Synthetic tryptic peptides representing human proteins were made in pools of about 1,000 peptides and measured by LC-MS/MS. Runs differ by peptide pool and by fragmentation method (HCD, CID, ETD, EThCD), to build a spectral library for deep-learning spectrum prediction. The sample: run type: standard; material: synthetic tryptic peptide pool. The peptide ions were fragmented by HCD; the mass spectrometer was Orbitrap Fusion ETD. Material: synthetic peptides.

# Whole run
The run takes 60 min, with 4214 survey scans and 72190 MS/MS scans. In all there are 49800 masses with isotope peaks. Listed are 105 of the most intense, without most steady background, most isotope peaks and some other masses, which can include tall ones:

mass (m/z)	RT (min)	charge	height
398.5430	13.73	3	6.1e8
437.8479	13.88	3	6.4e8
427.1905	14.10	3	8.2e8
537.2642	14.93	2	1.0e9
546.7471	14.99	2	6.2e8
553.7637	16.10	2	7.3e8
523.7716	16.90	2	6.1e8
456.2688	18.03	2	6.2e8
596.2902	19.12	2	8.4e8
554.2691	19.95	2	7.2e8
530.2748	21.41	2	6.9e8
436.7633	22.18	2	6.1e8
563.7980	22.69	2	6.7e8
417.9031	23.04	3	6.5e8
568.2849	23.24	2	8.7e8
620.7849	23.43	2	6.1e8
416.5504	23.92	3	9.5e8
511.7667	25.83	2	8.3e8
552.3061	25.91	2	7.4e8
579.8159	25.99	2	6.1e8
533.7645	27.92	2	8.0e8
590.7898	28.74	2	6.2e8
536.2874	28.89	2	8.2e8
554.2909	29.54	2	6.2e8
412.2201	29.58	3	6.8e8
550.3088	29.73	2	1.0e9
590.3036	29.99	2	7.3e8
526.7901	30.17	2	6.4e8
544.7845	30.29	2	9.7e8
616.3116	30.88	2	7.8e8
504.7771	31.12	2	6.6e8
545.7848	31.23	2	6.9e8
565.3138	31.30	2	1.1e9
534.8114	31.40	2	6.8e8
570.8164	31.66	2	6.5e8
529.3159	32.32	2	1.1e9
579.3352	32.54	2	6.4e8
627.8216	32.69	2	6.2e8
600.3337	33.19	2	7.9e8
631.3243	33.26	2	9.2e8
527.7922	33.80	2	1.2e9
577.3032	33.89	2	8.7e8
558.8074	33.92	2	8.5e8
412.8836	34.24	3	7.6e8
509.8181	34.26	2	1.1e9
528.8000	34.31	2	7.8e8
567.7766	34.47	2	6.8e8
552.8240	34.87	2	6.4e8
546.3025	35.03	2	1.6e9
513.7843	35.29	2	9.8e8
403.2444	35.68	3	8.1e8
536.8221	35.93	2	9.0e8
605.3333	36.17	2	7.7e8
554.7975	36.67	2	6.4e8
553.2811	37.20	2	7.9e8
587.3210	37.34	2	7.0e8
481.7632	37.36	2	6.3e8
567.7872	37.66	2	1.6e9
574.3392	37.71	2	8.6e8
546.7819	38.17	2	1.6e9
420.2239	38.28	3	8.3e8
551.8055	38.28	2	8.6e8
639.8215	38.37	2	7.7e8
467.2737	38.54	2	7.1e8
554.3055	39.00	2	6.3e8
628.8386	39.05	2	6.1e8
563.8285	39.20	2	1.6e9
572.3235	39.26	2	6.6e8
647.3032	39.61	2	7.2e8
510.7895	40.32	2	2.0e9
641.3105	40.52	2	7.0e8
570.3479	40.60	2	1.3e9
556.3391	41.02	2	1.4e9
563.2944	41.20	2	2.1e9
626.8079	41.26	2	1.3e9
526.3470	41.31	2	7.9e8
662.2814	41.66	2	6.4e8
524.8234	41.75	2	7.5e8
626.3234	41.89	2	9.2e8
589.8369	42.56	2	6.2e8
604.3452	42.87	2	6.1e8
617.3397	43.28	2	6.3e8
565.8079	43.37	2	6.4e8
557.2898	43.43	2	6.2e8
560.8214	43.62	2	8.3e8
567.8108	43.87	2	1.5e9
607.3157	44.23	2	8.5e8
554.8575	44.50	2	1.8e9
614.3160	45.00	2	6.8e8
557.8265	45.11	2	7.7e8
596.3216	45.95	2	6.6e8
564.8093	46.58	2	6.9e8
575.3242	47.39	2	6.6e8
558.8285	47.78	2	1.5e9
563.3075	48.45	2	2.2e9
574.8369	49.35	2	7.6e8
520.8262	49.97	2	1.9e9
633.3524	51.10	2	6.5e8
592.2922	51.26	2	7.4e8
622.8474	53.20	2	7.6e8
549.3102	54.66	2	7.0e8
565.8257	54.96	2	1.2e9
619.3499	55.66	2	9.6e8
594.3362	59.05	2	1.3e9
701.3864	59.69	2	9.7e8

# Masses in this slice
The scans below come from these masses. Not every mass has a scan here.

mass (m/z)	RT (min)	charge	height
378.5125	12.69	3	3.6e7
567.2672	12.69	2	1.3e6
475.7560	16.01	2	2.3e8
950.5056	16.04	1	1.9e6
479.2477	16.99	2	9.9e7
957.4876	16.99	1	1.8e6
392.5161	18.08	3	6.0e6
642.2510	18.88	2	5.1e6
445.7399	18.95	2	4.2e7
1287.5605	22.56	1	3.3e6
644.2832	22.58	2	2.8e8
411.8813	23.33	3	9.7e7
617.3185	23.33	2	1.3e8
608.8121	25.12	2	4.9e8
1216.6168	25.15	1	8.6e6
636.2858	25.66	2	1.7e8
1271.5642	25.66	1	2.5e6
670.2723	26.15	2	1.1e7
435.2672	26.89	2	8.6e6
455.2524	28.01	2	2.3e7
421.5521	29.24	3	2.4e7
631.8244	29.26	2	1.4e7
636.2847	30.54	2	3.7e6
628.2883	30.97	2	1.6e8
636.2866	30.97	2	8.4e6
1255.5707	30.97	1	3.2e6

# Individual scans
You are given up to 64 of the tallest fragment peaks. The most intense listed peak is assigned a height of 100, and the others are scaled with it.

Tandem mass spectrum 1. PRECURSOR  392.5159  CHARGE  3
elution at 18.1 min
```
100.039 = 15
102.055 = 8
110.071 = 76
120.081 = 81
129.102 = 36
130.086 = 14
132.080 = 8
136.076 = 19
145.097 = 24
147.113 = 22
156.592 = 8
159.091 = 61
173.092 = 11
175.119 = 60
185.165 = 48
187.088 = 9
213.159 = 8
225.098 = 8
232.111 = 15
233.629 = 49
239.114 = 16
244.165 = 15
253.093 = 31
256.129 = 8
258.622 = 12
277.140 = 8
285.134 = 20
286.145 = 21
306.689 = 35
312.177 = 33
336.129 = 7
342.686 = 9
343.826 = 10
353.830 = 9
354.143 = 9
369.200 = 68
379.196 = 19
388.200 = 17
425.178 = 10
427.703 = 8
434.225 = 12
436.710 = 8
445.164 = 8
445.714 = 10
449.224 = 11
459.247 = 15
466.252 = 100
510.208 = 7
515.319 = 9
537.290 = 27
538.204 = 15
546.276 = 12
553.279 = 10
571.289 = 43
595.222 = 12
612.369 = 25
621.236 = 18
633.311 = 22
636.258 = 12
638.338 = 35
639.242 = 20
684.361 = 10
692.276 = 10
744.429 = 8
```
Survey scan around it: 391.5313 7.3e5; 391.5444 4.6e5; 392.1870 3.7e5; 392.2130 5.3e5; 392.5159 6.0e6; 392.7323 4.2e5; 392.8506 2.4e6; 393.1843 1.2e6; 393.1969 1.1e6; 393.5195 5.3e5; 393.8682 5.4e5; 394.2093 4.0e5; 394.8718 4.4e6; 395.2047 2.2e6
Plausible peptides:
#1 [Acetyl]-GWDHTAPGHR 90%
Peaks accounted for: 175.119 = y(1), 312.177 = y(2), 156.592 = y(2)^2+, 369.200 = y(3), 466.252 = y(4), 233.629 = y(4)^2+, 537.290 = y(5), 638.338 = y(6), 388.200 = y(7)^2+, 445.714 = y(8)^2+, 100.039 = b(1), 538.204 = b(4), 449.224 = y(4)-NH3, 379.196 = y(7)-H2O^2+, 436.710 = y(8)-H2O^2+, 621.236 = b(5)-H2O, 692.276 = b(6)-H2O, 510.208 = a(4), 145.097 = internal-TA-CO, 173.092 = internal-TA, 225.098 = internal-DH-CO, 239.114 = internal-HT, 253.093 = internal-DH, 336.129 = internal-DHT-H2O, 354.143 = internal-DHT, 425.178 = internal-DHTA, 110.071 = immonium H, 159.091 = immonium W

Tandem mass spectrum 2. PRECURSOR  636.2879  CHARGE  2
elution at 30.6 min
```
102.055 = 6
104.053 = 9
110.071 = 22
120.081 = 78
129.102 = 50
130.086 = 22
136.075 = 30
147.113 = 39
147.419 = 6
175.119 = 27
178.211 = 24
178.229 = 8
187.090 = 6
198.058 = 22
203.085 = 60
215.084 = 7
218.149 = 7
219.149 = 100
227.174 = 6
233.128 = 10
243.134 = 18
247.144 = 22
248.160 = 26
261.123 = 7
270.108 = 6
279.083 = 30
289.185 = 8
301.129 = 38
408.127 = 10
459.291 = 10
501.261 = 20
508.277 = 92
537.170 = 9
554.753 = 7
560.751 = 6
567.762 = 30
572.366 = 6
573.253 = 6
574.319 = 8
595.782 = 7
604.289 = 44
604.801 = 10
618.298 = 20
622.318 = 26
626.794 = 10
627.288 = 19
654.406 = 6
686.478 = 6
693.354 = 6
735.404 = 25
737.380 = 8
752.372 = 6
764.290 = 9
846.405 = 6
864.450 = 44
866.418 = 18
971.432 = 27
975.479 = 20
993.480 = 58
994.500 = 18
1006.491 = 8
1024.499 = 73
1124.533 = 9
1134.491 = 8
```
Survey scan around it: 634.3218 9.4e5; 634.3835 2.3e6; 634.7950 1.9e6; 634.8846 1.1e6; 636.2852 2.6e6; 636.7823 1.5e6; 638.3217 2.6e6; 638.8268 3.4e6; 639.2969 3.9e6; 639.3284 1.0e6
Plausible peptides:
#1 M[Oxidation]MEELNPYTK 90%
#2 MM[Oxidation]EELNPYTK 10%
Peaks accounted for, taking the likeliest candidate: 147.113 = y(1), 248.160 = y(2), 508.277 = y(4), 622.318 = y(5), 735.404 = y(6), 864.450 = y(7), 993.480 = y(8), 1124.533 = y(9), 279.083 = b(2), 408.127 = b(3), 537.170 = b(4), 764.290 = b(6), 129.102 = y(1)-H2O, 130.086 = y(1)-NH3, 975.479 = y(8)-H2O, 215.084 = b(2)-CH4SO, 604.289 = p-CH4SO^2+, 627.288 = p-H2O^2+, 102.055 = immonium E, 104.053 = immonium M, 136.075 = immonium Y, 604.801 = p-CH4SO^2+ 13C, 994.500 = y(8) 13C

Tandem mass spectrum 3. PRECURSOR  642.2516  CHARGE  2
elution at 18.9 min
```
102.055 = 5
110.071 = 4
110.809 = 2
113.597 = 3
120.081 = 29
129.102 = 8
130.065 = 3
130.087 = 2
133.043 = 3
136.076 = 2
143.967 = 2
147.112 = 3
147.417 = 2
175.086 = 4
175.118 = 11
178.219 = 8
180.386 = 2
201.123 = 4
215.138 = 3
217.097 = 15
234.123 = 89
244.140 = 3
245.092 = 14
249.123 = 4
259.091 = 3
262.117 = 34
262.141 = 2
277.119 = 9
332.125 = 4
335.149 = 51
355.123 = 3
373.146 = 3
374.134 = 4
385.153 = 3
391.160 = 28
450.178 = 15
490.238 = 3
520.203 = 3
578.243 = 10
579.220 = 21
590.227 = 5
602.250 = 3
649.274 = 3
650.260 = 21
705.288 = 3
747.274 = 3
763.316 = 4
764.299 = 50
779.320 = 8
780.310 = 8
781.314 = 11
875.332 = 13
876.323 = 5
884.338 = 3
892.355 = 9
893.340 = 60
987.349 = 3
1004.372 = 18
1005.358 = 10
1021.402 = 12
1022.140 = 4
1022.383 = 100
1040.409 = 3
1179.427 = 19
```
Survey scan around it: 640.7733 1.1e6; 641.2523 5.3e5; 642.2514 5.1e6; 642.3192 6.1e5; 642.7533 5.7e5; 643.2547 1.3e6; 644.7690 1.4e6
Plausible peptides:
#1 NFEENAEN[Deamidated]C[Carbamidomethyl]R 99%
Peaks accounted for: 175.118 = y(1), 335.149 = y(2), 450.178 = y(3), 579.220 = y(4), 650.260 = y(5), 764.299 = y(6), 893.340 = y(7), 1022.383 = y(8), 262.117 = b(2), 391.160 = b(3), 520.203 = b(4), 705.288 = b(6), 747.274 = y(6)-NH3, 875.332 = y(7)-H2O, 876.323 = y(7)-NH3, 1004.372 = y(8)-H2O, 1005.358 = y(8)-NH3, 245.092 = b(2)-NH3, 373.146 = b(3)-H2O, 374.134 = b(3)-NH3, 234.123 = a(2), 249.123 = internal-FE-CO, 259.091 = internal-EE, 277.119 = internal-FE, 102.055 = immonium E, 120.081 = immonium F, 133.043 = immonium C(cam)

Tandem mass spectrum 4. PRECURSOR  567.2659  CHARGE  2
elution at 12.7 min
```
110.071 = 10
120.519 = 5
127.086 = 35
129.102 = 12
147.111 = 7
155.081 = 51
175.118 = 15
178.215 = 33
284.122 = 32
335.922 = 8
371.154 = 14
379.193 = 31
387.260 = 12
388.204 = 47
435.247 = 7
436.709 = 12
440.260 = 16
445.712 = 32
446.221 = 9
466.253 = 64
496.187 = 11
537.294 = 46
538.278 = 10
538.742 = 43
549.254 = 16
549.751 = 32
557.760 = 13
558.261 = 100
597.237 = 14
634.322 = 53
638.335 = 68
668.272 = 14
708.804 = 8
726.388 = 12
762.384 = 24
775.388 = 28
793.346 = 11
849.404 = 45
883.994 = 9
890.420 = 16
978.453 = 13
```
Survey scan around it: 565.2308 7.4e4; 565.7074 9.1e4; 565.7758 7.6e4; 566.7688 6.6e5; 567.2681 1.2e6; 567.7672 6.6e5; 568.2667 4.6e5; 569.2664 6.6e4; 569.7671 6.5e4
Compared with scan 1, the neutral mass is about 42.01 Da lighter. Shared peaks include scan 1's y(1), y(4), y(5), y(6), y(7)^2+ and y(8)^2+. Moved by the same mass: scan 1's b(4) to 496.187.
Plausible peptides:
#1 GWDHTAPGHR 99%
Peaks accounted for: 175.118 = y(1), 466.253 = y(4), 537.294 = y(5), 638.335 = y(6), 775.388 = y(7), 388.204 = y(7)^2+, 890.420 = y(8), 445.712 = y(8)^2+, 538.742 = y(9)^2+, 496.187 = b(4), 597.237 = b(5), 668.272 = b(6), 379.193 = y(7)-H2O^2+, 436.709 = y(8)-H2O^2+, 558.261 = p-H2O^2+, 127.086 = internal-PG-CO, 155.081 = internal-PG, 110.071 = immonium H, 446.221 = y(8)^2+ 13C

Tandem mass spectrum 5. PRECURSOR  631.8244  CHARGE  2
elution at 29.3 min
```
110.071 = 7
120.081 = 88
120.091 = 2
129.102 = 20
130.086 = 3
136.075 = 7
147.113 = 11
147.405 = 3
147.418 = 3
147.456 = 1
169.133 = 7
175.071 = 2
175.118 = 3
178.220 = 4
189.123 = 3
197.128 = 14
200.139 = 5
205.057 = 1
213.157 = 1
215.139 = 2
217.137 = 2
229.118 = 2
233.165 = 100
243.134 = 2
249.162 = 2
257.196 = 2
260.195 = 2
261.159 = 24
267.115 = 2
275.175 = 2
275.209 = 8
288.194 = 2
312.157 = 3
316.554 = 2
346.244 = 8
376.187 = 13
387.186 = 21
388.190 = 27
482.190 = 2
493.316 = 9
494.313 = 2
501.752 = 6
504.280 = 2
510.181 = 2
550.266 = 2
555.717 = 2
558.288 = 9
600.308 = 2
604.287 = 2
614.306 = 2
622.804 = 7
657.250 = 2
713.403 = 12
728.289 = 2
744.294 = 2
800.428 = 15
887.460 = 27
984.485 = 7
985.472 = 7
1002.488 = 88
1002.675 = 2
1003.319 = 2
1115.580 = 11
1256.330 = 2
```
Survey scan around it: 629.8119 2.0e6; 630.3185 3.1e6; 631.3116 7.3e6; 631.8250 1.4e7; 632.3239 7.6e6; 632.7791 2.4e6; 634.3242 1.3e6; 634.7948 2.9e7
Plausible peptides:
#1 FLDSSGYFAKK 99%
Peaks accounted for: 147.113 = y(1), 275.209 = y(2), 346.244 = y(3), 493.316 = y(4), 713.403 = y(6), 800.428 = y(7), 887.460 = y(8), 1002.488 = y(9), 501.752 = y(9)^2+, 1115.580 = y(10), 558.288 = y(10)^2+, 261.159 = b(2), 376.187 = b(3), 129.102 = y(1)-H2O, 130.086 = y(1)-NH3, 257.196 = y(2)-H2O, 984.485 = y(9)-H2O, 985.472 = y(9)-NH3, 233.165 = a(2), 175.071 = internal-SS, 200.139 = internal-AK, 229.118 = internal-LD, 120.081 = immonium F, 136.075 = immonium Y, 494.313 = y(4) 13C

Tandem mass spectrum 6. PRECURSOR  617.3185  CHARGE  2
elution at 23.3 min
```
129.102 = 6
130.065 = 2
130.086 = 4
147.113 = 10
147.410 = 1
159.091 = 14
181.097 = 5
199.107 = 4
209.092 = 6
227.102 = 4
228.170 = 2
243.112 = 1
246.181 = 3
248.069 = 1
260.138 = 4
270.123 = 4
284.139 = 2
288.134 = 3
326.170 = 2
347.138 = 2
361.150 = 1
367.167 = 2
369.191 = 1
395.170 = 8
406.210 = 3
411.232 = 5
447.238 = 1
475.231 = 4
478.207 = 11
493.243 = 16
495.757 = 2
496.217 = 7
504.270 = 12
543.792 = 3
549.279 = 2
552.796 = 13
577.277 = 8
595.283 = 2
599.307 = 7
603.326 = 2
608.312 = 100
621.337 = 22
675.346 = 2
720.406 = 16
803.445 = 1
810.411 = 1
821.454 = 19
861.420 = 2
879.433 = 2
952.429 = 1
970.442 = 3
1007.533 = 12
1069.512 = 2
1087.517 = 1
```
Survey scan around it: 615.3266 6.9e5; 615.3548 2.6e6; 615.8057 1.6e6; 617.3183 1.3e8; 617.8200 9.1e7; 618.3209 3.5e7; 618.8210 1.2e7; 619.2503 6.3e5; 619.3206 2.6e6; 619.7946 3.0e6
Plausible peptides:
#1 EPWTVKSC[Carbamidomethyl]VK 99%
Peaks accounted for: 147.113 = y(1), 246.181 = y(2), 406.210 = y(3), 493.243 = y(4), 621.337 = y(5), 720.406 = y(6), 821.454 = y(7), 411.232 = y(7)^2+, 1007.533 = y(8), 504.270 = y(8)^2+, 552.796 = y(9)^2+, 227.102 = b(2), 1087.517 = b(9), 129.102 = y(1)-H2O, 130.086 = y(1)-NH3, 228.170 = y(2)-H2O, 475.231 = y(4)-H2O, 603.326 = y(5)-H2O, 803.445 = y(7)-H2O, 495.757 = y(8)-NH3^2+, 543.792 = y(9)-H2O^2+, 209.092 = b(2)-H2O, 395.170 = b(3)-H2O, 496.217 = b(4)-H2O, 595.283 = b(5)-H2O, 810.411 = b(7)-H2O, 970.442 = b(8)-H2O, 1069.512 = b(9)-H2O, 199.107 = a(2), 608.312 = p-H2O^2+, 248.069 = internal-SC[Carbamidomethyl], 260.138 = internal-WT-CO, 270.123 = internal-WT-H2O, 284.139 = internal-PW, 288.134 = internal-WT, 347.138 = internal-SC[Carbamidomethyl]V, 159.091 = immonium W

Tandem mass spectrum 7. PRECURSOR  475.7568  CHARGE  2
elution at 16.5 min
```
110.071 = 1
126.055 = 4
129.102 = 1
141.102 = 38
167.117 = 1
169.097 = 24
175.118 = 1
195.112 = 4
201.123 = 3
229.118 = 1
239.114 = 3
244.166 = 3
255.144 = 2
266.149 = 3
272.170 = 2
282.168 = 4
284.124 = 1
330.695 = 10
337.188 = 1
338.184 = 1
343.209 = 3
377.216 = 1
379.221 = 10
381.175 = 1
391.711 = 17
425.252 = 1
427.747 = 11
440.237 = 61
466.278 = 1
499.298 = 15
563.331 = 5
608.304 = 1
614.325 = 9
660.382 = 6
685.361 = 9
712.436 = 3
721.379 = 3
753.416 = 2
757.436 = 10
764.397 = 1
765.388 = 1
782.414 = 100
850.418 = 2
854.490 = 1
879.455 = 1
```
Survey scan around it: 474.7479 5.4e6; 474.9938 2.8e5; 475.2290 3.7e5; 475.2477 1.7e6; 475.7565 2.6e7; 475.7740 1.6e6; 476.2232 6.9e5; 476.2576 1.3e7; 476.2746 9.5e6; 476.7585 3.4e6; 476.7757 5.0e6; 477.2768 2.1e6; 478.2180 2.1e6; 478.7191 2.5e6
Plausible peptides:
#1 APPADGVAPR 99%
Peaks accounted for: 175.118 = y(1), 272.170 = y(2), 343.209 = y(3), 499.298 = y(5), 614.325 = y(6), 685.361 = y(7), 782.414 = y(8), 391.711 = y(8)^2+, 440.237 = y(9)^2+, 169.097 = b(2), 266.149 = b(3), 337.188 = b(4), 608.304 = b(7), 255.144 = y(2)-NH3, 425.252 = y(4)-NH3, 764.397 = y(8)-H2O, 765.388 = y(8)-NH3, 141.102 = a(2), 167.117 = internal-PP-CO, 195.112 = internal-PP, 284.124 = internal-PAD, 381.175 = internal-PPAD

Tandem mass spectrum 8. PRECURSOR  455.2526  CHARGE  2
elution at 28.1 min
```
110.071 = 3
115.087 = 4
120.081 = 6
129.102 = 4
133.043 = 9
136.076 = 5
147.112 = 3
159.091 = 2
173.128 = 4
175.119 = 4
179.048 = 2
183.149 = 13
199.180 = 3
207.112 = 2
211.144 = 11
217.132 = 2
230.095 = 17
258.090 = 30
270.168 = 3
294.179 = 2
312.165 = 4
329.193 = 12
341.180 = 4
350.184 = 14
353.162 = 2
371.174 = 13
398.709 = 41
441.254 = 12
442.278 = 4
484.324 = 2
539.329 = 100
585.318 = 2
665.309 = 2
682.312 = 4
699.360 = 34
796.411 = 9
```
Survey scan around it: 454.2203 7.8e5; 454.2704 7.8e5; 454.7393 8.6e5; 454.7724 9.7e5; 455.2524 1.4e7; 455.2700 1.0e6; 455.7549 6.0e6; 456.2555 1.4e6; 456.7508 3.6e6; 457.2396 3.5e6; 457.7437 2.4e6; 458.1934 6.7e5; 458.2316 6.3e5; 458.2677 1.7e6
Plausible peptides:
#1 LPC[Carbamidomethyl]PLPGR 99%
Peaks accounted for: 175.119 = y(1), 329.193 = y(3), 442.278 = y(4), 539.329 = y(5), 270.168 = y(5)^2+, 699.360 = y(6), 350.184 = y(6)^2+, 796.411 = y(7), 398.709 = y(7)^2+, 211.144 = b(2), 371.174 = b(3), 312.165 = y(3)-NH3, 353.162 = b(3)-H2O, 183.149 = a(2), 230.095 = internal-PC[Carbamidomethyl]-CO, 258.090 = internal-PC[Carbamidomethyl], 133.043 = immonium C(cam)

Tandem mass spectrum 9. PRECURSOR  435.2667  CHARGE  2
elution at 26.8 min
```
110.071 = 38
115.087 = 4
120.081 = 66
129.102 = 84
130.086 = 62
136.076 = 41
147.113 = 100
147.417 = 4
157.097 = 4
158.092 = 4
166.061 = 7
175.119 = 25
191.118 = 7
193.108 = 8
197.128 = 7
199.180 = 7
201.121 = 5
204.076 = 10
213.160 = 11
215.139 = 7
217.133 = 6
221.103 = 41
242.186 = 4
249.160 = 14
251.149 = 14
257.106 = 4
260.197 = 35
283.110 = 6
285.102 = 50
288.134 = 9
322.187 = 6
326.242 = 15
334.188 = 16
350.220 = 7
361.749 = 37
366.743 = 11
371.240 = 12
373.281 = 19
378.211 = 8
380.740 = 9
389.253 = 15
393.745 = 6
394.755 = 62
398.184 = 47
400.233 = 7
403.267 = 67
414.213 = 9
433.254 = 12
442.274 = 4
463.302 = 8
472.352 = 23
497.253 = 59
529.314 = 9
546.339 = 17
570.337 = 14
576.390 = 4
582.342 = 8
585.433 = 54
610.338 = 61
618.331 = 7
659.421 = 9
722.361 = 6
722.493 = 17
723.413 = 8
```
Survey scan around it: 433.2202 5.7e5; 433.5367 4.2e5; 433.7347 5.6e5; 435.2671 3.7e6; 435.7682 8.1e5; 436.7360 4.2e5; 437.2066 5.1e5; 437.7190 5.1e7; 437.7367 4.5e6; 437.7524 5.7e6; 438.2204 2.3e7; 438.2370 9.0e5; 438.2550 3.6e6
Plausible peptides:
#1 M[Oxidation]HLVLLK 99%
Peaks accounted for: 147.113 = y(1), 260.197 = y(2), 373.281 = y(3), 472.352 = y(4), 585.433 = y(5), 722.493 = y(6), 361.749 = y(6)^2+, 285.102 = b(2), 398.184 = b(3), 497.253 = b(4), 610.338 = b(5), 129.102 = y(1)-H2O, 130.086 = y(1)-NH3, 242.186 = y(2)-H2O, 221.103 = b(2)-CH4SO, 334.188 = b(3)-CH4SO, 433.254 = b(4)-CH4SO, 546.339 = b(5)-CH4SO, 659.421 = b(6)-CH4SO, 257.106 = a(2), 582.342 = a(5), 403.267 = p-CH4SO^2+, 213.160 = internal-LV, 251.149 = internal-HL, 326.242 = internal-LVL, 350.220 = internal-HLV, 463.302 = internal-HLVL, 110.071 = immonium H

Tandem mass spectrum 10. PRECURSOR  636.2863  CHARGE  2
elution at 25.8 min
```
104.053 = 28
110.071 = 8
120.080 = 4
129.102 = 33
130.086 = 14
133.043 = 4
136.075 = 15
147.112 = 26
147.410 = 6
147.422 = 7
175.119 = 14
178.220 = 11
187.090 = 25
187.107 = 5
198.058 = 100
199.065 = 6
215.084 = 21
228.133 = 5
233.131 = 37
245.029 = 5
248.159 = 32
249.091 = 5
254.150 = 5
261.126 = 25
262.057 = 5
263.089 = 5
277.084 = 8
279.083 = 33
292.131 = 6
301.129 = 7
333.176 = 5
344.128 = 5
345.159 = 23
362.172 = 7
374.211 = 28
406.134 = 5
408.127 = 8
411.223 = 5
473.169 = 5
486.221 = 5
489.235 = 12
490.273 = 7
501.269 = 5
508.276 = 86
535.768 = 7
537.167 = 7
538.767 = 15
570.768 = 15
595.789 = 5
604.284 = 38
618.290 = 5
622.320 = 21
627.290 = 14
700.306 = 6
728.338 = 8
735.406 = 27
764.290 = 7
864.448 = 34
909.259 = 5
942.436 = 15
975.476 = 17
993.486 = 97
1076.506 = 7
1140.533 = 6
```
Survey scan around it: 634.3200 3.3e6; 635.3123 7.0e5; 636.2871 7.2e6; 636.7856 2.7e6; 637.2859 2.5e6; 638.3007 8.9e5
Same precursor as scan 2, but 5 min earlier. A modification may sit on another residue here, which would move the fragments between the two sites. Shared peaks include that scan's b(6), y(1), y(2), y(4), y(5), y(6), y(7) and y(8).
Plausible peptides:
#1 MM[Oxidation]EELNPYTK 95%
Peaks accounted for: 147.112 = y(1), 248.159 = y(2), 411.223 = y(3), 508.276 = y(4), 622.320 = y(5), 735.406 = y(6), 864.448 = y(7), 993.486 = y(8), 1140.533 = y(9), 570.768 = y(9)^2+, 279.083 = b(2), 408.127 = b(3), 537.167 = b(4), 764.290 = b(6), 129.102 = y(1)-H2O, 130.086 = y(1)-NH3, 490.273 = y(4)-H2O, 975.476 = y(8)-H2O, 538.767 = y(9)-CH4SO^2+, 215.084 = b(2)-CH4SO, 344.128 = b(3)-CH4SO, 473.169 = b(4)-CH4SO, 700.306 = b(6)-CH4SO, 604.284 = p-CH4SO^2+, 627.290 = p-H2O^2+, 228.133 = internal-LN, 233.131 = internal-PY-CO, 249.091 = internal-M[Oxidation]E-CO, 261.126 = internal-PY, 277.084 = internal-M[Oxidation]E, 362.172 = internal-PYT, 406.134 = internal-M[Oxidation]EE, 486.221 = internal-EELN, 104.053 = immonium M, 136.075 = immonium Y

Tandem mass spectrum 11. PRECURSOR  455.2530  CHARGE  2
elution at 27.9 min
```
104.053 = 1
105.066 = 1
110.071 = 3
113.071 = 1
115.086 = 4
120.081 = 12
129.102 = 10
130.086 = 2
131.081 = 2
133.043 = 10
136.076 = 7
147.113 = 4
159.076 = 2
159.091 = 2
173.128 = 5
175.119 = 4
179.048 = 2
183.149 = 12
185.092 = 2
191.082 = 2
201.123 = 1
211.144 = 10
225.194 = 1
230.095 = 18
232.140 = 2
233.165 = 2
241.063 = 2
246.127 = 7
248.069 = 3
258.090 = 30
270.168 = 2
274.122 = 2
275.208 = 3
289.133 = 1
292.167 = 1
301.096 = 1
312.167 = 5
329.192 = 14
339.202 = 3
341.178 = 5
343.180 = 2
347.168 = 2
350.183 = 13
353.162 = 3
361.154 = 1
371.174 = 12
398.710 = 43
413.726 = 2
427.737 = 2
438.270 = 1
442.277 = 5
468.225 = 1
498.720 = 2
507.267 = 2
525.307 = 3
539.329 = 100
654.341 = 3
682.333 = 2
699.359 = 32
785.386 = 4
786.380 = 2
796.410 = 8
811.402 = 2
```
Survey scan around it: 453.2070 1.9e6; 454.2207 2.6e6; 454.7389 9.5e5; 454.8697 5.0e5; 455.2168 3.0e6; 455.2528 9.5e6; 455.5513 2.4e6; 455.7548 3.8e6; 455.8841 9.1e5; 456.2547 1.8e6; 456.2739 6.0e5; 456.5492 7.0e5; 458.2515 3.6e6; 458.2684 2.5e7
The same precursor as scan 8 and at about the same time. Recurring here: scan 8's y(3), y(4), y(5), y(5)^2+, y(6), y(6)^2+, y(7) and y(7)^2+.
Plausible peptides:
#1 LPC[Carbamidomethyl]PLPGR 99%
Peaks accounted for: 175.119 = y(1), 232.140 = y(2), 329.192 = y(3), 442.277 = y(4), 539.329 = y(5), 270.168 = y(5)^2+, 699.359 = y(6), 350.183 = y(6)^2+, 796.410 = y(7), 398.710 = y(7)^2+, 211.144 = b(2), 371.174 = b(3), 468.225 = b(4), 312.167 = y(3)-NH3, 682.333 = y(6)-NH3, 353.162 = b(3)-H2O, 183.149 = a(2), 343.180 = a(3), 230.095 = internal-PC[Carbamidomethyl]-CO, 258.090 = internal-PC[Carbamidomethyl], 133.043 = immonium C(cam)

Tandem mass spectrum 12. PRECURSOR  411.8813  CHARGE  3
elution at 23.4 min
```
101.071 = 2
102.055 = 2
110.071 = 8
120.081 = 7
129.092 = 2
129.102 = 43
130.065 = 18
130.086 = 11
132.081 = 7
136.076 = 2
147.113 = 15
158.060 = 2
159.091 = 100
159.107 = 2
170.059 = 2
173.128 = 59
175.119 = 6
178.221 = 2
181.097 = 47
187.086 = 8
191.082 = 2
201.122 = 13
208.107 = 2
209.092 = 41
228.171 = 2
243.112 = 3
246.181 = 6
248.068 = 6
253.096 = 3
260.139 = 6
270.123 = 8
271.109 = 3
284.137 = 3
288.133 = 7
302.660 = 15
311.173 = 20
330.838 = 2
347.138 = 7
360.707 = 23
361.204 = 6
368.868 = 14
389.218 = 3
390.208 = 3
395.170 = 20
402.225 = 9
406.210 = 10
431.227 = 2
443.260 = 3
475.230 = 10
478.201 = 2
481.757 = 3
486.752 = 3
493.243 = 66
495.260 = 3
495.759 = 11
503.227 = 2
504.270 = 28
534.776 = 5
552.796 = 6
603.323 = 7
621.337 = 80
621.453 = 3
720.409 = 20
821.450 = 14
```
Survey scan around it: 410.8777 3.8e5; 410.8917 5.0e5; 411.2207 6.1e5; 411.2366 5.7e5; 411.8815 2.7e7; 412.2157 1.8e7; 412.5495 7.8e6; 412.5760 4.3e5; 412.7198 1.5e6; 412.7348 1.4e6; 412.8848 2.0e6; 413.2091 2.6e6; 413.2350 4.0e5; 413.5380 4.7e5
The same neutral mass as scan 6, in a different charge state and at about the same time. The peaks in common include that scan's y(2), y(3), y(4), y(5), y(6), y(7), y(8)^2+ and y(9)^2+.
Plausible peptides:
#1 EPWTVKSC[Carbamidomethyl]VK 99%
Peaks accounted for: 147.113 = y(1), 246.181 = y(2), 406.210 = y(3), 493.243 = y(4), 621.337 = y(5), 311.173 = y(5)^2+, 720.409 = y(6), 360.707 = y(6)^2+, 821.450 = y(7), 504.270 = y(8)^2+, 552.796 = y(9)^2+, 368.868 = y(9)^3+, 129.102 = y(1)-H2O, 130.086 = y(1)-NH3, 228.171 = y(2)-H2O, 475.230 = y(4)-H2O, 603.323 = y(5)-H2O, 302.660 = y(5)-NH3^2+, 402.225 = y(7)-H2O^2+, 495.260 = y(8)-H2O^2+, 495.759 = y(8)-NH3^2+, 209.092 = b(2)-H2O, 395.170 = b(3)-H2O, 102.055 = a(1), 173.128 = internal-TV-CO, 201.122 = internal-TV, 248.068 = internal-SC[Carbamidomethyl], 260.139 = internal-WT-CO, 270.123 = internal-WT-H2O, 284.137 = internal-PW, 288.133 = internal-WT, 347.138 = internal-SC[Carbamidomethyl]V, 159.091 = immonium W, 361.204 = y(6)^2+ 13C

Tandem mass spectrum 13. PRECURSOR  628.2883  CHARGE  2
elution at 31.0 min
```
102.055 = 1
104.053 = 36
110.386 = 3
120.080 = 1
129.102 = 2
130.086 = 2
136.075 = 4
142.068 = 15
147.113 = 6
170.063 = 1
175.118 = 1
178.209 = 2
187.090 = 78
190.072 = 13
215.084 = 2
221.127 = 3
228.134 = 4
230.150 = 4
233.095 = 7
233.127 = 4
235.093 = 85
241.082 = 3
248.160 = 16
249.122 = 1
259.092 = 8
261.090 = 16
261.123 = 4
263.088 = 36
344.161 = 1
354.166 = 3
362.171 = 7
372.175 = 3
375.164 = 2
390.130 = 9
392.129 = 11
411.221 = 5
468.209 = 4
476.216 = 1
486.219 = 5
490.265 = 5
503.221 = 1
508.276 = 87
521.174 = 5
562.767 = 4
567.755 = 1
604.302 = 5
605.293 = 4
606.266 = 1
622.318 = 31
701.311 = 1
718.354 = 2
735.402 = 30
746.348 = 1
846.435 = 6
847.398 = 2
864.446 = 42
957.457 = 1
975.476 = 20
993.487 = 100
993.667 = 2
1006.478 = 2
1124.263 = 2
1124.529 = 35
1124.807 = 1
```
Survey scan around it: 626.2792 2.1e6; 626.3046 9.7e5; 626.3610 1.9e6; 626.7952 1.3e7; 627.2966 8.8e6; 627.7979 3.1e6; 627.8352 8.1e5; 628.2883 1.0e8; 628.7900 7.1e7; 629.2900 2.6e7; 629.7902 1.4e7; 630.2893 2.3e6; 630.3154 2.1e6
Relative to scan 10, the neutral mass is about 16.00 Da lighter. The peaks in common include scan 10's y(1), y(2), y(3), y(4), y(5), y(6), y(7) and y(8). Shifted by that mass, divided by the ion's charge: scan 10's b(2) to 263.088, b(3) to 392.129, b(4) to 521.174, y(9) to 1124.529, y(9)^2+ to 562.767.
Plausible peptides:
#1 MMEELNPYTK 99%
Peaks accounted for: 147.113 = y(1), 248.160 = y(2), 411.221 = y(3), 508.276 = y(4), 622.318 = y(5), 735.402 = y(6), 864.446 = y(7), 993.487 = y(8), 1124.529 = y(9), 562.767 = y(9)^2+, 263.088 = b(2), 392.129 = b(3), 521.174 = b(4), 129.102 = y(1)-H2O, 130.086 = y(1)-NH3, 230.150 = y(2)-H2O, 490.265 = y(4)-H2O, 604.302 = y(5)-H2O, 605.293 = y(5)-NH3, 846.435 = y(7)-H2O, 975.476 = y(8)-H2O, 235.093 = a(2), 228.134 = internal-LN, 233.095 = internal-ME-CO, 233.127 = internal-PY-CO, 241.082 = internal-EE-H2O, 259.092 = internal-EE, 261.090 = internal-ME, 261.123 = internal-PY, 344.161 = internal-PYT-H2O, 354.166 = internal-EEL-H2O, 362.171 = internal-PYT, 372.175 = internal-EEL, 375.164 = internal-NPY, 390.130 = internal-MEE, 476.216 = internal-NPYT, 486.219 = internal-EELN, 503.221 = internal-MEEL, 102.055 = immonium E, 104.053 = immonium M, 136.075 = immonium Y

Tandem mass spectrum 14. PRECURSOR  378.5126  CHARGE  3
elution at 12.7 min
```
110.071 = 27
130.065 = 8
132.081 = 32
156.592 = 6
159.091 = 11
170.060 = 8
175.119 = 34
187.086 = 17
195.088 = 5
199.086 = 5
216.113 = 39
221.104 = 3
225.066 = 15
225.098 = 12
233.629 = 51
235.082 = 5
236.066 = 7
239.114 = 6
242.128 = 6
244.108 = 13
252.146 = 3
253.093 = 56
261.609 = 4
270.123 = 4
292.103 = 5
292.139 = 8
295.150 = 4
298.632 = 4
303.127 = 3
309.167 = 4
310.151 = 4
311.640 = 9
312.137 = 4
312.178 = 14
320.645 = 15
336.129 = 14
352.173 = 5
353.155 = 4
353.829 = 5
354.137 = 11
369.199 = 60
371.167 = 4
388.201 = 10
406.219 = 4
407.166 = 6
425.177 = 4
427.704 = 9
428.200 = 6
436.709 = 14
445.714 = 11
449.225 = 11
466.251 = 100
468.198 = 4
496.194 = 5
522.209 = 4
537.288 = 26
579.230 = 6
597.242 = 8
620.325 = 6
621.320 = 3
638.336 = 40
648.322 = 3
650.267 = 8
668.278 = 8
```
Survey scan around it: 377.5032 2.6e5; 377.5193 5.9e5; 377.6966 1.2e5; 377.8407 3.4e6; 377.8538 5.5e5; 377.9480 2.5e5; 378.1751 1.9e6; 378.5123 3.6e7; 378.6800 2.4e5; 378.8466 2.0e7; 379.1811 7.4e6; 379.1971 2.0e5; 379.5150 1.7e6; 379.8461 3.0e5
Same neutral mass as scan 4, in a different charge state and at about the same time. Shared peaks include scan 4's b(5), b(6), y(1), y(4), y(5), y(6), y(7)^2+ and y(8)^2+.
Plausible peptides:
#1 GWDHTAPGHR 99%
Peaks accounted for: 175.119 = y(1), 312.178 = y(2), 156.592 = y(2)^2+, 369.199 = y(3), 466.251 = y(4), 233.629 = y(4)^2+, 537.288 = y(5), 638.336 = y(6), 388.201 = y(7)^2+, 445.714 = y(8)^2+, 244.108 = b(2), 496.194 = b(4), 597.242 = b(5), 668.278 = b(6), 295.150 = y(2)-NH3, 352.173 = y(3)-NH3, 449.225 = y(4)-NH3, 620.325 = y(6)-H2O, 436.709 = y(8)-H2O^2+, 579.230 = b(5)-H2O, 650.267 = b(6)-H2O, 216.113 = a(2), 468.198 = a(4), 195.088 = internal-GH, 221.104 = internal-HT-H2O, 225.098 = internal-DH-CO, 239.114 = internal-HT, 253.093 = internal-DH, 292.139 = internal-PGH, 310.151 = internal-HTA, 336.129 = internal-DHT-H2O, 354.137 = internal-DHT, 425.177 = internal-DHTA, 110.071 = immonium H, 159.091 = immonium W, 621.320 = y(6)-H2O 13C

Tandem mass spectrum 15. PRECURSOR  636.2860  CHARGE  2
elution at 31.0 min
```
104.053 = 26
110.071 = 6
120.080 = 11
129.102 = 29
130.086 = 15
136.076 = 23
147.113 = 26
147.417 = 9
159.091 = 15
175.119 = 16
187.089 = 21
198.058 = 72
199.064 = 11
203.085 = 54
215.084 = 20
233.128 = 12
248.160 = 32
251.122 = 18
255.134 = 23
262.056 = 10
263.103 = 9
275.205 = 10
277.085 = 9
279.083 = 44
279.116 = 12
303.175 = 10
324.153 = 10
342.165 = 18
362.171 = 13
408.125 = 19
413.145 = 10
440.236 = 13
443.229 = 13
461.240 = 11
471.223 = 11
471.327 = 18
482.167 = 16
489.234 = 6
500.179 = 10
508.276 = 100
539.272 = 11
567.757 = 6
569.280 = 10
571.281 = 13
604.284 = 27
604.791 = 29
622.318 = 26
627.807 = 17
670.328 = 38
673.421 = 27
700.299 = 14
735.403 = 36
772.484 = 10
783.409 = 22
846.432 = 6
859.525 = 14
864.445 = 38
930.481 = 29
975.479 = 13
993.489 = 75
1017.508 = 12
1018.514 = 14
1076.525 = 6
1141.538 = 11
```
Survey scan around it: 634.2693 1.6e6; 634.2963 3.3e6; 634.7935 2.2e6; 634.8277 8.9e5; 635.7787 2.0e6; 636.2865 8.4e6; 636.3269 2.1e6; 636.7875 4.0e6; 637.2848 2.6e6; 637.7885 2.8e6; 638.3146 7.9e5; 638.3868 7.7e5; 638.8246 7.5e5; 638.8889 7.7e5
Same precursor as scan 10, but 5 min later. Shared peaks include scan 10's b(3), y(1), y(2), y(4), y(5), y(6), y(7) and y(8).
Plausible peptides:
#1 MM[Oxidation]EELNPYTK 70%
#2 M[Oxidation]MEELNPYTK 25%
Peaks accounted for, taking the likeliest candidate: 147.113 = y(1), 248.160 = y(2), 508.276 = y(4), 622.318 = y(5), 735.403 = y(6), 864.445 = y(7), 993.489 = y(8), 279.083 = b(2), 408.125 = b(3), 129.102 = y(1)-H2O, 130.086 = y(1)-NH3, 846.432 = y(7)-H2O, 975.479 = y(8)-H2O, 1076.525 = y(9)-CH4SO, 215.084 = b(2)-CH4SO, 700.299 = b(6)-CH4SO, 604.284 = p-CH4SO^2+, 362.171 = internal-PYT, 104.053 = immonium M, 136.076 = immonium Y, 604.791 = p-CH4SO^2+ 13C

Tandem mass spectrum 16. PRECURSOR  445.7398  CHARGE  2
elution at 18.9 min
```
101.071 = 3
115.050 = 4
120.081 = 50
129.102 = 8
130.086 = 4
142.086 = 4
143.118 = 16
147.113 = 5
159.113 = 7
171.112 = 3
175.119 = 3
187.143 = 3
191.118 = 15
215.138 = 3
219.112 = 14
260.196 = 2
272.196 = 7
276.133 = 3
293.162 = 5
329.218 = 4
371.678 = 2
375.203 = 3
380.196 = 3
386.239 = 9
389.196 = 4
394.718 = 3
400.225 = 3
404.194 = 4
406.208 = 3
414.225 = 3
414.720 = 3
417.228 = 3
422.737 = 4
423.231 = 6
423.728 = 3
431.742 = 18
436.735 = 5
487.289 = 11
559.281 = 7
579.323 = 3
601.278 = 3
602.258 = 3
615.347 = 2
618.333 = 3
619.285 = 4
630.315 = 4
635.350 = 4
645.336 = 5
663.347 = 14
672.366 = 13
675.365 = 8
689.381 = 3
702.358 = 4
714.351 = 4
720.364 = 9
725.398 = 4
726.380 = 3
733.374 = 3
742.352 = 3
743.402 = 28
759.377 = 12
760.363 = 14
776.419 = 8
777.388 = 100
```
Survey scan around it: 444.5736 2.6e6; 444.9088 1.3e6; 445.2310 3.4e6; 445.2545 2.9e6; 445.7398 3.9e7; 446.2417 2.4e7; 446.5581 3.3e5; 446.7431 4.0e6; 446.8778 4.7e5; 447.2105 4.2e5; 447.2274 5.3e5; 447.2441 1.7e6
Plausible peptides: not identified

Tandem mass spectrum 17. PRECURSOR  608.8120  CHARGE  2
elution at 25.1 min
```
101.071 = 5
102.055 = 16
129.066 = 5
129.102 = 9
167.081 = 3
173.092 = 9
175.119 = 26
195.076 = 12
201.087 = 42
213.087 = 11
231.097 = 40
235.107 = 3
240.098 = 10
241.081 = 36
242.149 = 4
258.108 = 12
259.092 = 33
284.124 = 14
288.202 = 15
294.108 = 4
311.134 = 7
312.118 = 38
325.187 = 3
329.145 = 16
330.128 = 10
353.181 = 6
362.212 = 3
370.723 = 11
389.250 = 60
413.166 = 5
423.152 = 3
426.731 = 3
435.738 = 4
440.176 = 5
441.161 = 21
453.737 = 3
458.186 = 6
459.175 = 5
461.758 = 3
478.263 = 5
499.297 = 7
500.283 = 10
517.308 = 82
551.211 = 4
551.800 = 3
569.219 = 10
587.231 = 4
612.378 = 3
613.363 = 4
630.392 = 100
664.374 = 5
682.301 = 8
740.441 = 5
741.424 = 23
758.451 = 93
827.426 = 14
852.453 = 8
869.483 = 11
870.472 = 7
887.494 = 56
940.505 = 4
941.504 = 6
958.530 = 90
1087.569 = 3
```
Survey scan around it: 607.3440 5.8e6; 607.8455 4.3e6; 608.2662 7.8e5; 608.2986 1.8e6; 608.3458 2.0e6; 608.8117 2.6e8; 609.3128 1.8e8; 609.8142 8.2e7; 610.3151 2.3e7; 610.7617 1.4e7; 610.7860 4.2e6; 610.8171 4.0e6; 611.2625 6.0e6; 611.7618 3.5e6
Plausible peptides:
#1 EEAEQLQTLR 99%
Peaks accounted for: 175.119 = y(1), 288.202 = y(2), 389.250 = y(3), 517.308 = y(4), 630.392 = y(5), 758.451 = y(6), 887.494 = y(7), 958.530 = y(8), 1087.569 = y(9), 259.092 = b(2), 330.128 = b(3), 459.175 = b(4), 587.231 = b(5), 499.297 = y(4)-H2O, 500.283 = y(4)-NH3, 612.378 = y(5)-H2O, 613.363 = y(5)-NH3, 740.441 = y(6)-H2O, 741.424 = y(6)-NH3, 370.723 = y(6)-H2O^2+, 869.483 = y(7)-H2O, 870.472 = y(7)-NH3, 435.738 = y(7)-NH3^2+, 941.504 = y(8)-NH3, 241.081 = b(2)-H2O, 312.118 = b(3)-H2O, 441.161 = b(4)-H2O, 569.219 = b(5)-H2O, 682.301 = b(6)-H2O, 102.055 = a(1), 231.097 = a(2), 173.092 = internal-EA-CO, 201.087 = internal-EA, 240.098 = internal-EQ-H2O, 242.149 = internal-QL, 258.108 = internal-EQ, 311.134 = internal-AEQ-H2O, 329.145 = internal-AEQ, 458.186 = internal-EAEQ, 101.071 = immonium Q

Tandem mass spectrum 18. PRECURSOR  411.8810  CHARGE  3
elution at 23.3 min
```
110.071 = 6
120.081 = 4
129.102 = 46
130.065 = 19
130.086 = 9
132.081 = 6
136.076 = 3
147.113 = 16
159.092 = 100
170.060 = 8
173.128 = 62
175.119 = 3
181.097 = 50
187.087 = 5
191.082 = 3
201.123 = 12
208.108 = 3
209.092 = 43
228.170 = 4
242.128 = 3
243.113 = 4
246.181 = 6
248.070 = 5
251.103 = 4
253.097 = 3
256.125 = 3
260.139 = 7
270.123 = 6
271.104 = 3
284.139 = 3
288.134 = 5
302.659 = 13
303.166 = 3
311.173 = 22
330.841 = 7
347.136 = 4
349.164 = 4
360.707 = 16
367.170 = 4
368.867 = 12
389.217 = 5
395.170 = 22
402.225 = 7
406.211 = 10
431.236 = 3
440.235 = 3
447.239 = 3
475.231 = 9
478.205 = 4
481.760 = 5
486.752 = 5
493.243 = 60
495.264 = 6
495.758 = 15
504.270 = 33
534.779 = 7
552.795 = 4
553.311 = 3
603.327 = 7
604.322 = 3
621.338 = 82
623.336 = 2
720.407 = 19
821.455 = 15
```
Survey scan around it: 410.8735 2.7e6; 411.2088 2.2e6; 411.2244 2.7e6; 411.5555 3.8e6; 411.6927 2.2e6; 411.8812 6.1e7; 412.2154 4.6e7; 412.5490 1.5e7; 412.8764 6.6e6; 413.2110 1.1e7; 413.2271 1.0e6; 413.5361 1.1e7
The same precursor as scan 12 and at about the same time. Recurring here: scan 12's y(5), y(5)^2+, y(6), y(6)^2+, y(7), y(8)^2+, y(9)^2+ and y(9)^3+.
Plausible peptides:
#1 EPWTVKSC[Carbamidomethyl]VK 99%
Peaks accounted for: 147.113 = y(1), 246.181 = y(2), 406.211 = y(3), 493.243 = y(4), 621.338 = y(5), 311.173 = y(5)^2+, 720.407 = y(6), 360.707 = y(6)^2+, 821.455 = y(7), 504.270 = y(8)^2+, 552.795 = y(9)^2+, 368.867 = y(9)^3+, 129.102 = y(1)-H2O, 130.086 = y(1)-NH3, 228.170 = y(2)-H2O, 475.231 = y(4)-H2O, 603.327 = y(5)-H2O, 302.659 = y(5)-NH3^2+, 402.225 = y(7)-H2O^2+, 495.264 = y(8)-H2O^2+, 495.758 = y(8)-NH3^2+, 209.092 = b(2)-H2O, 395.170 = b(3)-H2O, 173.128 = internal-TV-CO, 201.123 = internal-TV, 248.070 = internal-SC[Carbamidomethyl], 260.139 = internal-WT-CO, 270.123 = internal-WT-H2O, 284.139 = internal-PW, 288.134 = internal-WT, 347.136 = internal-SC[Carbamidomethyl]V, 159.092 = immonium W, 303.166 = y(5)-NH3^2+ 13C, 604.322 = y(5)-H2O 13C

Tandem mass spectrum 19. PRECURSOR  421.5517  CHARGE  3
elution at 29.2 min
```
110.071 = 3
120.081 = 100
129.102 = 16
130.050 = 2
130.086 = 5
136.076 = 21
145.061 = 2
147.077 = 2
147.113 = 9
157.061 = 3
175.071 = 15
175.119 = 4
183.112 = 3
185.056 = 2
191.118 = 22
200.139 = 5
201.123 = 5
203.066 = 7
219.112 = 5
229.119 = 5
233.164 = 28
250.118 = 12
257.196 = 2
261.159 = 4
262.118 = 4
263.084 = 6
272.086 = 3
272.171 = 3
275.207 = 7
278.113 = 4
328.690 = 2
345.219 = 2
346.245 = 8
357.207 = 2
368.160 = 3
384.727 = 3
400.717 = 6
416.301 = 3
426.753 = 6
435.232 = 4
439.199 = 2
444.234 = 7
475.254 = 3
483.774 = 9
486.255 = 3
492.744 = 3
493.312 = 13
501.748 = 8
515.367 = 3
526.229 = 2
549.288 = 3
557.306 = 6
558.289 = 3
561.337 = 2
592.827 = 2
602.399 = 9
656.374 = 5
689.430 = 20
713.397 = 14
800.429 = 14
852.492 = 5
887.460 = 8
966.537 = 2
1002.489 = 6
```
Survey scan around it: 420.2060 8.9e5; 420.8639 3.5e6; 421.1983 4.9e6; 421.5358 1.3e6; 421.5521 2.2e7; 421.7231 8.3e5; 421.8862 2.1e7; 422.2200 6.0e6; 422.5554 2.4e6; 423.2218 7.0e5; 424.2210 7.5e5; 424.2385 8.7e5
The same neutral mass as scan 5, at another charge and at about the same time. Shared peaks include scan 5's y(3), y(4), y(6), y(7), y(8), y(9), y(9)^2+ and y(10)^2+.
Plausible peptides:
#1 FLDSSGYFAKK 99%
Peaks accounted for: 147.113 = y(1), 275.207 = y(2), 346.245 = y(3), 493.312 = y(4), 656.374 = y(5), 328.690 = y(5)^2+, 713.397 = y(6), 800.429 = y(7), 400.717 = y(7)^2+, 887.460 = y(8), 444.234 = y(8)^2+, 1002.489 = y(9), 501.748 = y(9)^2+, 558.289 = y(10)^2+, 261.159 = b(2), 129.102 = y(1)-H2O, 130.086 = y(1)-NH3, 257.196 = y(2)-H2O, 435.232 = y(8)-H2O^2+, 492.744 = y(9)-H2O^2+, 549.288 = y(10)-H2O^2+, 233.164 = a(2), 145.061 = internal-SG, 147.077 = internal-SS-CO, 157.061 = internal-SS-H2O, 175.071 = internal-SS, 185.056 = internal-DS-H2O, 191.118 = internal-FA-CO, 200.139 = internal-AK, 201.123 = internal-LD-CO, 203.066 = internal-DS, 219.112 = internal-FA, 229.119 = internal-LD, 368.160 = internal-GYF, 439.199 = internal-GYFA, 120.081 = immonium F, 136.076 = immonium Y

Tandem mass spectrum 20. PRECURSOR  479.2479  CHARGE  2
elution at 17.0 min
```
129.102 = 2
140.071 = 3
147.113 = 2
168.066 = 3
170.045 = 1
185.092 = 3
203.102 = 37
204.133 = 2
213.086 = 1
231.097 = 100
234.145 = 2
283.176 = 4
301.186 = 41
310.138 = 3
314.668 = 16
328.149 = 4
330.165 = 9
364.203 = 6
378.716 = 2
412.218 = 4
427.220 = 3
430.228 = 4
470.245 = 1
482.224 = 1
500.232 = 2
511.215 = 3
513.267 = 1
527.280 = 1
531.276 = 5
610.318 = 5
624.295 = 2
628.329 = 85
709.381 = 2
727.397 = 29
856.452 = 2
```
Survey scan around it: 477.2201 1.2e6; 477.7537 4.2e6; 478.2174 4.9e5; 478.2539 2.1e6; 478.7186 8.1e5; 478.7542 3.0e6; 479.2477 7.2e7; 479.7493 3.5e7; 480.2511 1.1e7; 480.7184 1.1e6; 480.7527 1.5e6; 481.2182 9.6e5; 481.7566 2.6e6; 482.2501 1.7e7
Plausible peptides:
#1 TEVPTEPGK 99%
Peaks accounted for: 147.113 = y(1), 204.133 = y(2), 301.186 = y(3), 430.228 = y(4), 531.276 = y(5), 628.329 = y(6), 314.668 = y(6)^2+, 727.397 = y(7), 364.203 = y(7)^2+, 231.097 = b(2), 330.165 = b(3), 427.220 = b(4), 129.102 = y(1)-H2O, 283.176 = y(3)-H2O, 412.218 = y(4)-H2O, 513.267 = y(5)-H2O, 610.318 = y(6)-H2O, 709.381 = y(7)-H2O, 213.086 = b(2)-H2O, 203.102 = a(2), 470.245 = p-H2O^2+, 310.138 = internal-PTE-H2O, 328.149 = internal-PTE, 482.224 = internal-PTEPG

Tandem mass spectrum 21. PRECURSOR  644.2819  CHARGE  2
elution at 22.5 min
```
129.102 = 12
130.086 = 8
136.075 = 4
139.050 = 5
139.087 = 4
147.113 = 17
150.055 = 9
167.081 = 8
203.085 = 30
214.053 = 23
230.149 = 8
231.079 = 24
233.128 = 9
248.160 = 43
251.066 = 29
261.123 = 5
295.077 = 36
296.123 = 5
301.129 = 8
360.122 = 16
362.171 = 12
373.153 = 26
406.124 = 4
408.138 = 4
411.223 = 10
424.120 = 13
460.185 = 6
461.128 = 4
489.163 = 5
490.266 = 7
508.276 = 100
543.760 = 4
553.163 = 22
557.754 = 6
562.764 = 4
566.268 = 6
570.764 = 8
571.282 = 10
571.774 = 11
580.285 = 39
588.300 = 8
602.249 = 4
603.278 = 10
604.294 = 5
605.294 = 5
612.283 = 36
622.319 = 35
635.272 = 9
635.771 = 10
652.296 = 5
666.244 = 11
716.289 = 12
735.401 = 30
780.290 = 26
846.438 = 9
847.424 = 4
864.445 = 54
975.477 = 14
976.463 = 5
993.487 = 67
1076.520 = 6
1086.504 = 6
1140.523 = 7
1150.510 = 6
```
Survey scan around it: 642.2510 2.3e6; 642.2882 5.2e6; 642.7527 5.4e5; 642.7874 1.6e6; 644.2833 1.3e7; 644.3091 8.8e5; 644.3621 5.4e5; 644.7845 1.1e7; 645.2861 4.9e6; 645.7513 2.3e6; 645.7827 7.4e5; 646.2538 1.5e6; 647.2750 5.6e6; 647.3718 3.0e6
Relative to scan 2, the neutral mass is about 15.99 Da heavier. Shared peaks include scan 2's y(1), y(2), y(4), y(5), y(6), y(7) and y(8). Shifted by that mass: scan 2's b(2) to 295.077, b(3) to 424.120, b(4) to 553.163, b(6) to 780.290, y(9) to 1140.523.
Plausible peptides:
#1 M[Oxidation]M[Oxidation]EELNPYTK 99%
Peaks accounted for: 147.113 = y(1), 248.160 = y(2), 411.223 = y(3), 508.276 = y(4), 622.319 = y(5), 735.401 = y(6), 864.445 = y(7), 993.487 = y(8), 1140.523 = y(9), 570.764 = y(9)^2+, 295.077 = b(2), 424.120 = b(3), 553.163 = b(4), 666.244 = b(5), 780.290 = b(6), 129.102 = y(1)-H2O, 130.086 = y(1)-NH3, 230.149 = y(2)-H2O, 490.266 = y(4)-H2O, 605.294 = y(5)-NH3, 846.438 = y(7)-H2O, 847.424 = y(7)-NH3, 975.477 = y(8)-H2O, 976.463 = y(8)-NH3, 1076.520 = y(9)-CH4SO, 231.079 = b(2)-CH4SO, 360.122 = b(3)-CH4SO, 489.163 = b(4)-CH4SO, 602.249 = b(5)-CH4SO, 716.289 = b(6)-CH4SO, 612.283 = p-CH4SO^2+, 635.272 = p-H2O^2+, 635.771 = p-NH3^2+, 233.128 = internal-PY-CO, 261.123 = internal-PY, 362.171 = internal-PYT, 406.124 = internal-M[Oxidation]EE, 136.075 = immonium Y

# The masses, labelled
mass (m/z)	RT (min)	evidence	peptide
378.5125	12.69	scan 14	GWDHTAPGHR
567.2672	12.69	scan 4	GWDHTAPGHR
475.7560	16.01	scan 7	APPADGVAPR
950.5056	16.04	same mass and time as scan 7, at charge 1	APPADGVAPR
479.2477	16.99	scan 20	TEVPTEPGK
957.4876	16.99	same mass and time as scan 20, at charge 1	TEVPTEPGK
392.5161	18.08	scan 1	[Acetyl]-GWDHTAPGHR
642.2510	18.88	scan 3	NFEENAEN[Deamidated]C[Carbamidomethyl]R
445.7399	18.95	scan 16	no label
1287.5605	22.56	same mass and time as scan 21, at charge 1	M[Oxidation]M[Oxidation]EELNPYTK
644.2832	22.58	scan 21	M[Oxidation]M[Oxidation]EELNPYTK
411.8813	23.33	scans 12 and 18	EPWTVKSC[Carbamidomethyl]VK
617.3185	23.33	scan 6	EPWTVKSC[Carbamidomethyl]VK
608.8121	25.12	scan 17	EEAEQLQTLR
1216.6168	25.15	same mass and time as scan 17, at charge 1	EEAEQLQTLR
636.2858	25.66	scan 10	MM[Oxidation]EELNPYTK
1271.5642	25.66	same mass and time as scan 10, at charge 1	MM[Oxidation]EELNPYTK
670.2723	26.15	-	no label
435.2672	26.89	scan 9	M[Oxidation]HLVLLK
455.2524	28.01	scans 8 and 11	LPC[Carbamidomethyl]PLPGR
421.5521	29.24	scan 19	FLDSSGYFAKK
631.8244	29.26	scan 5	FLDSSGYFAKK
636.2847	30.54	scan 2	M[Oxidation]MEELNPYTK (site uncertain)
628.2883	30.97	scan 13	MMEELNPYTK
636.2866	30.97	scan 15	MM[Oxidation]EELNPYTK (site uncertain)
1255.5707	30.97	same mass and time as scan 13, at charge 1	MMEELNPYTK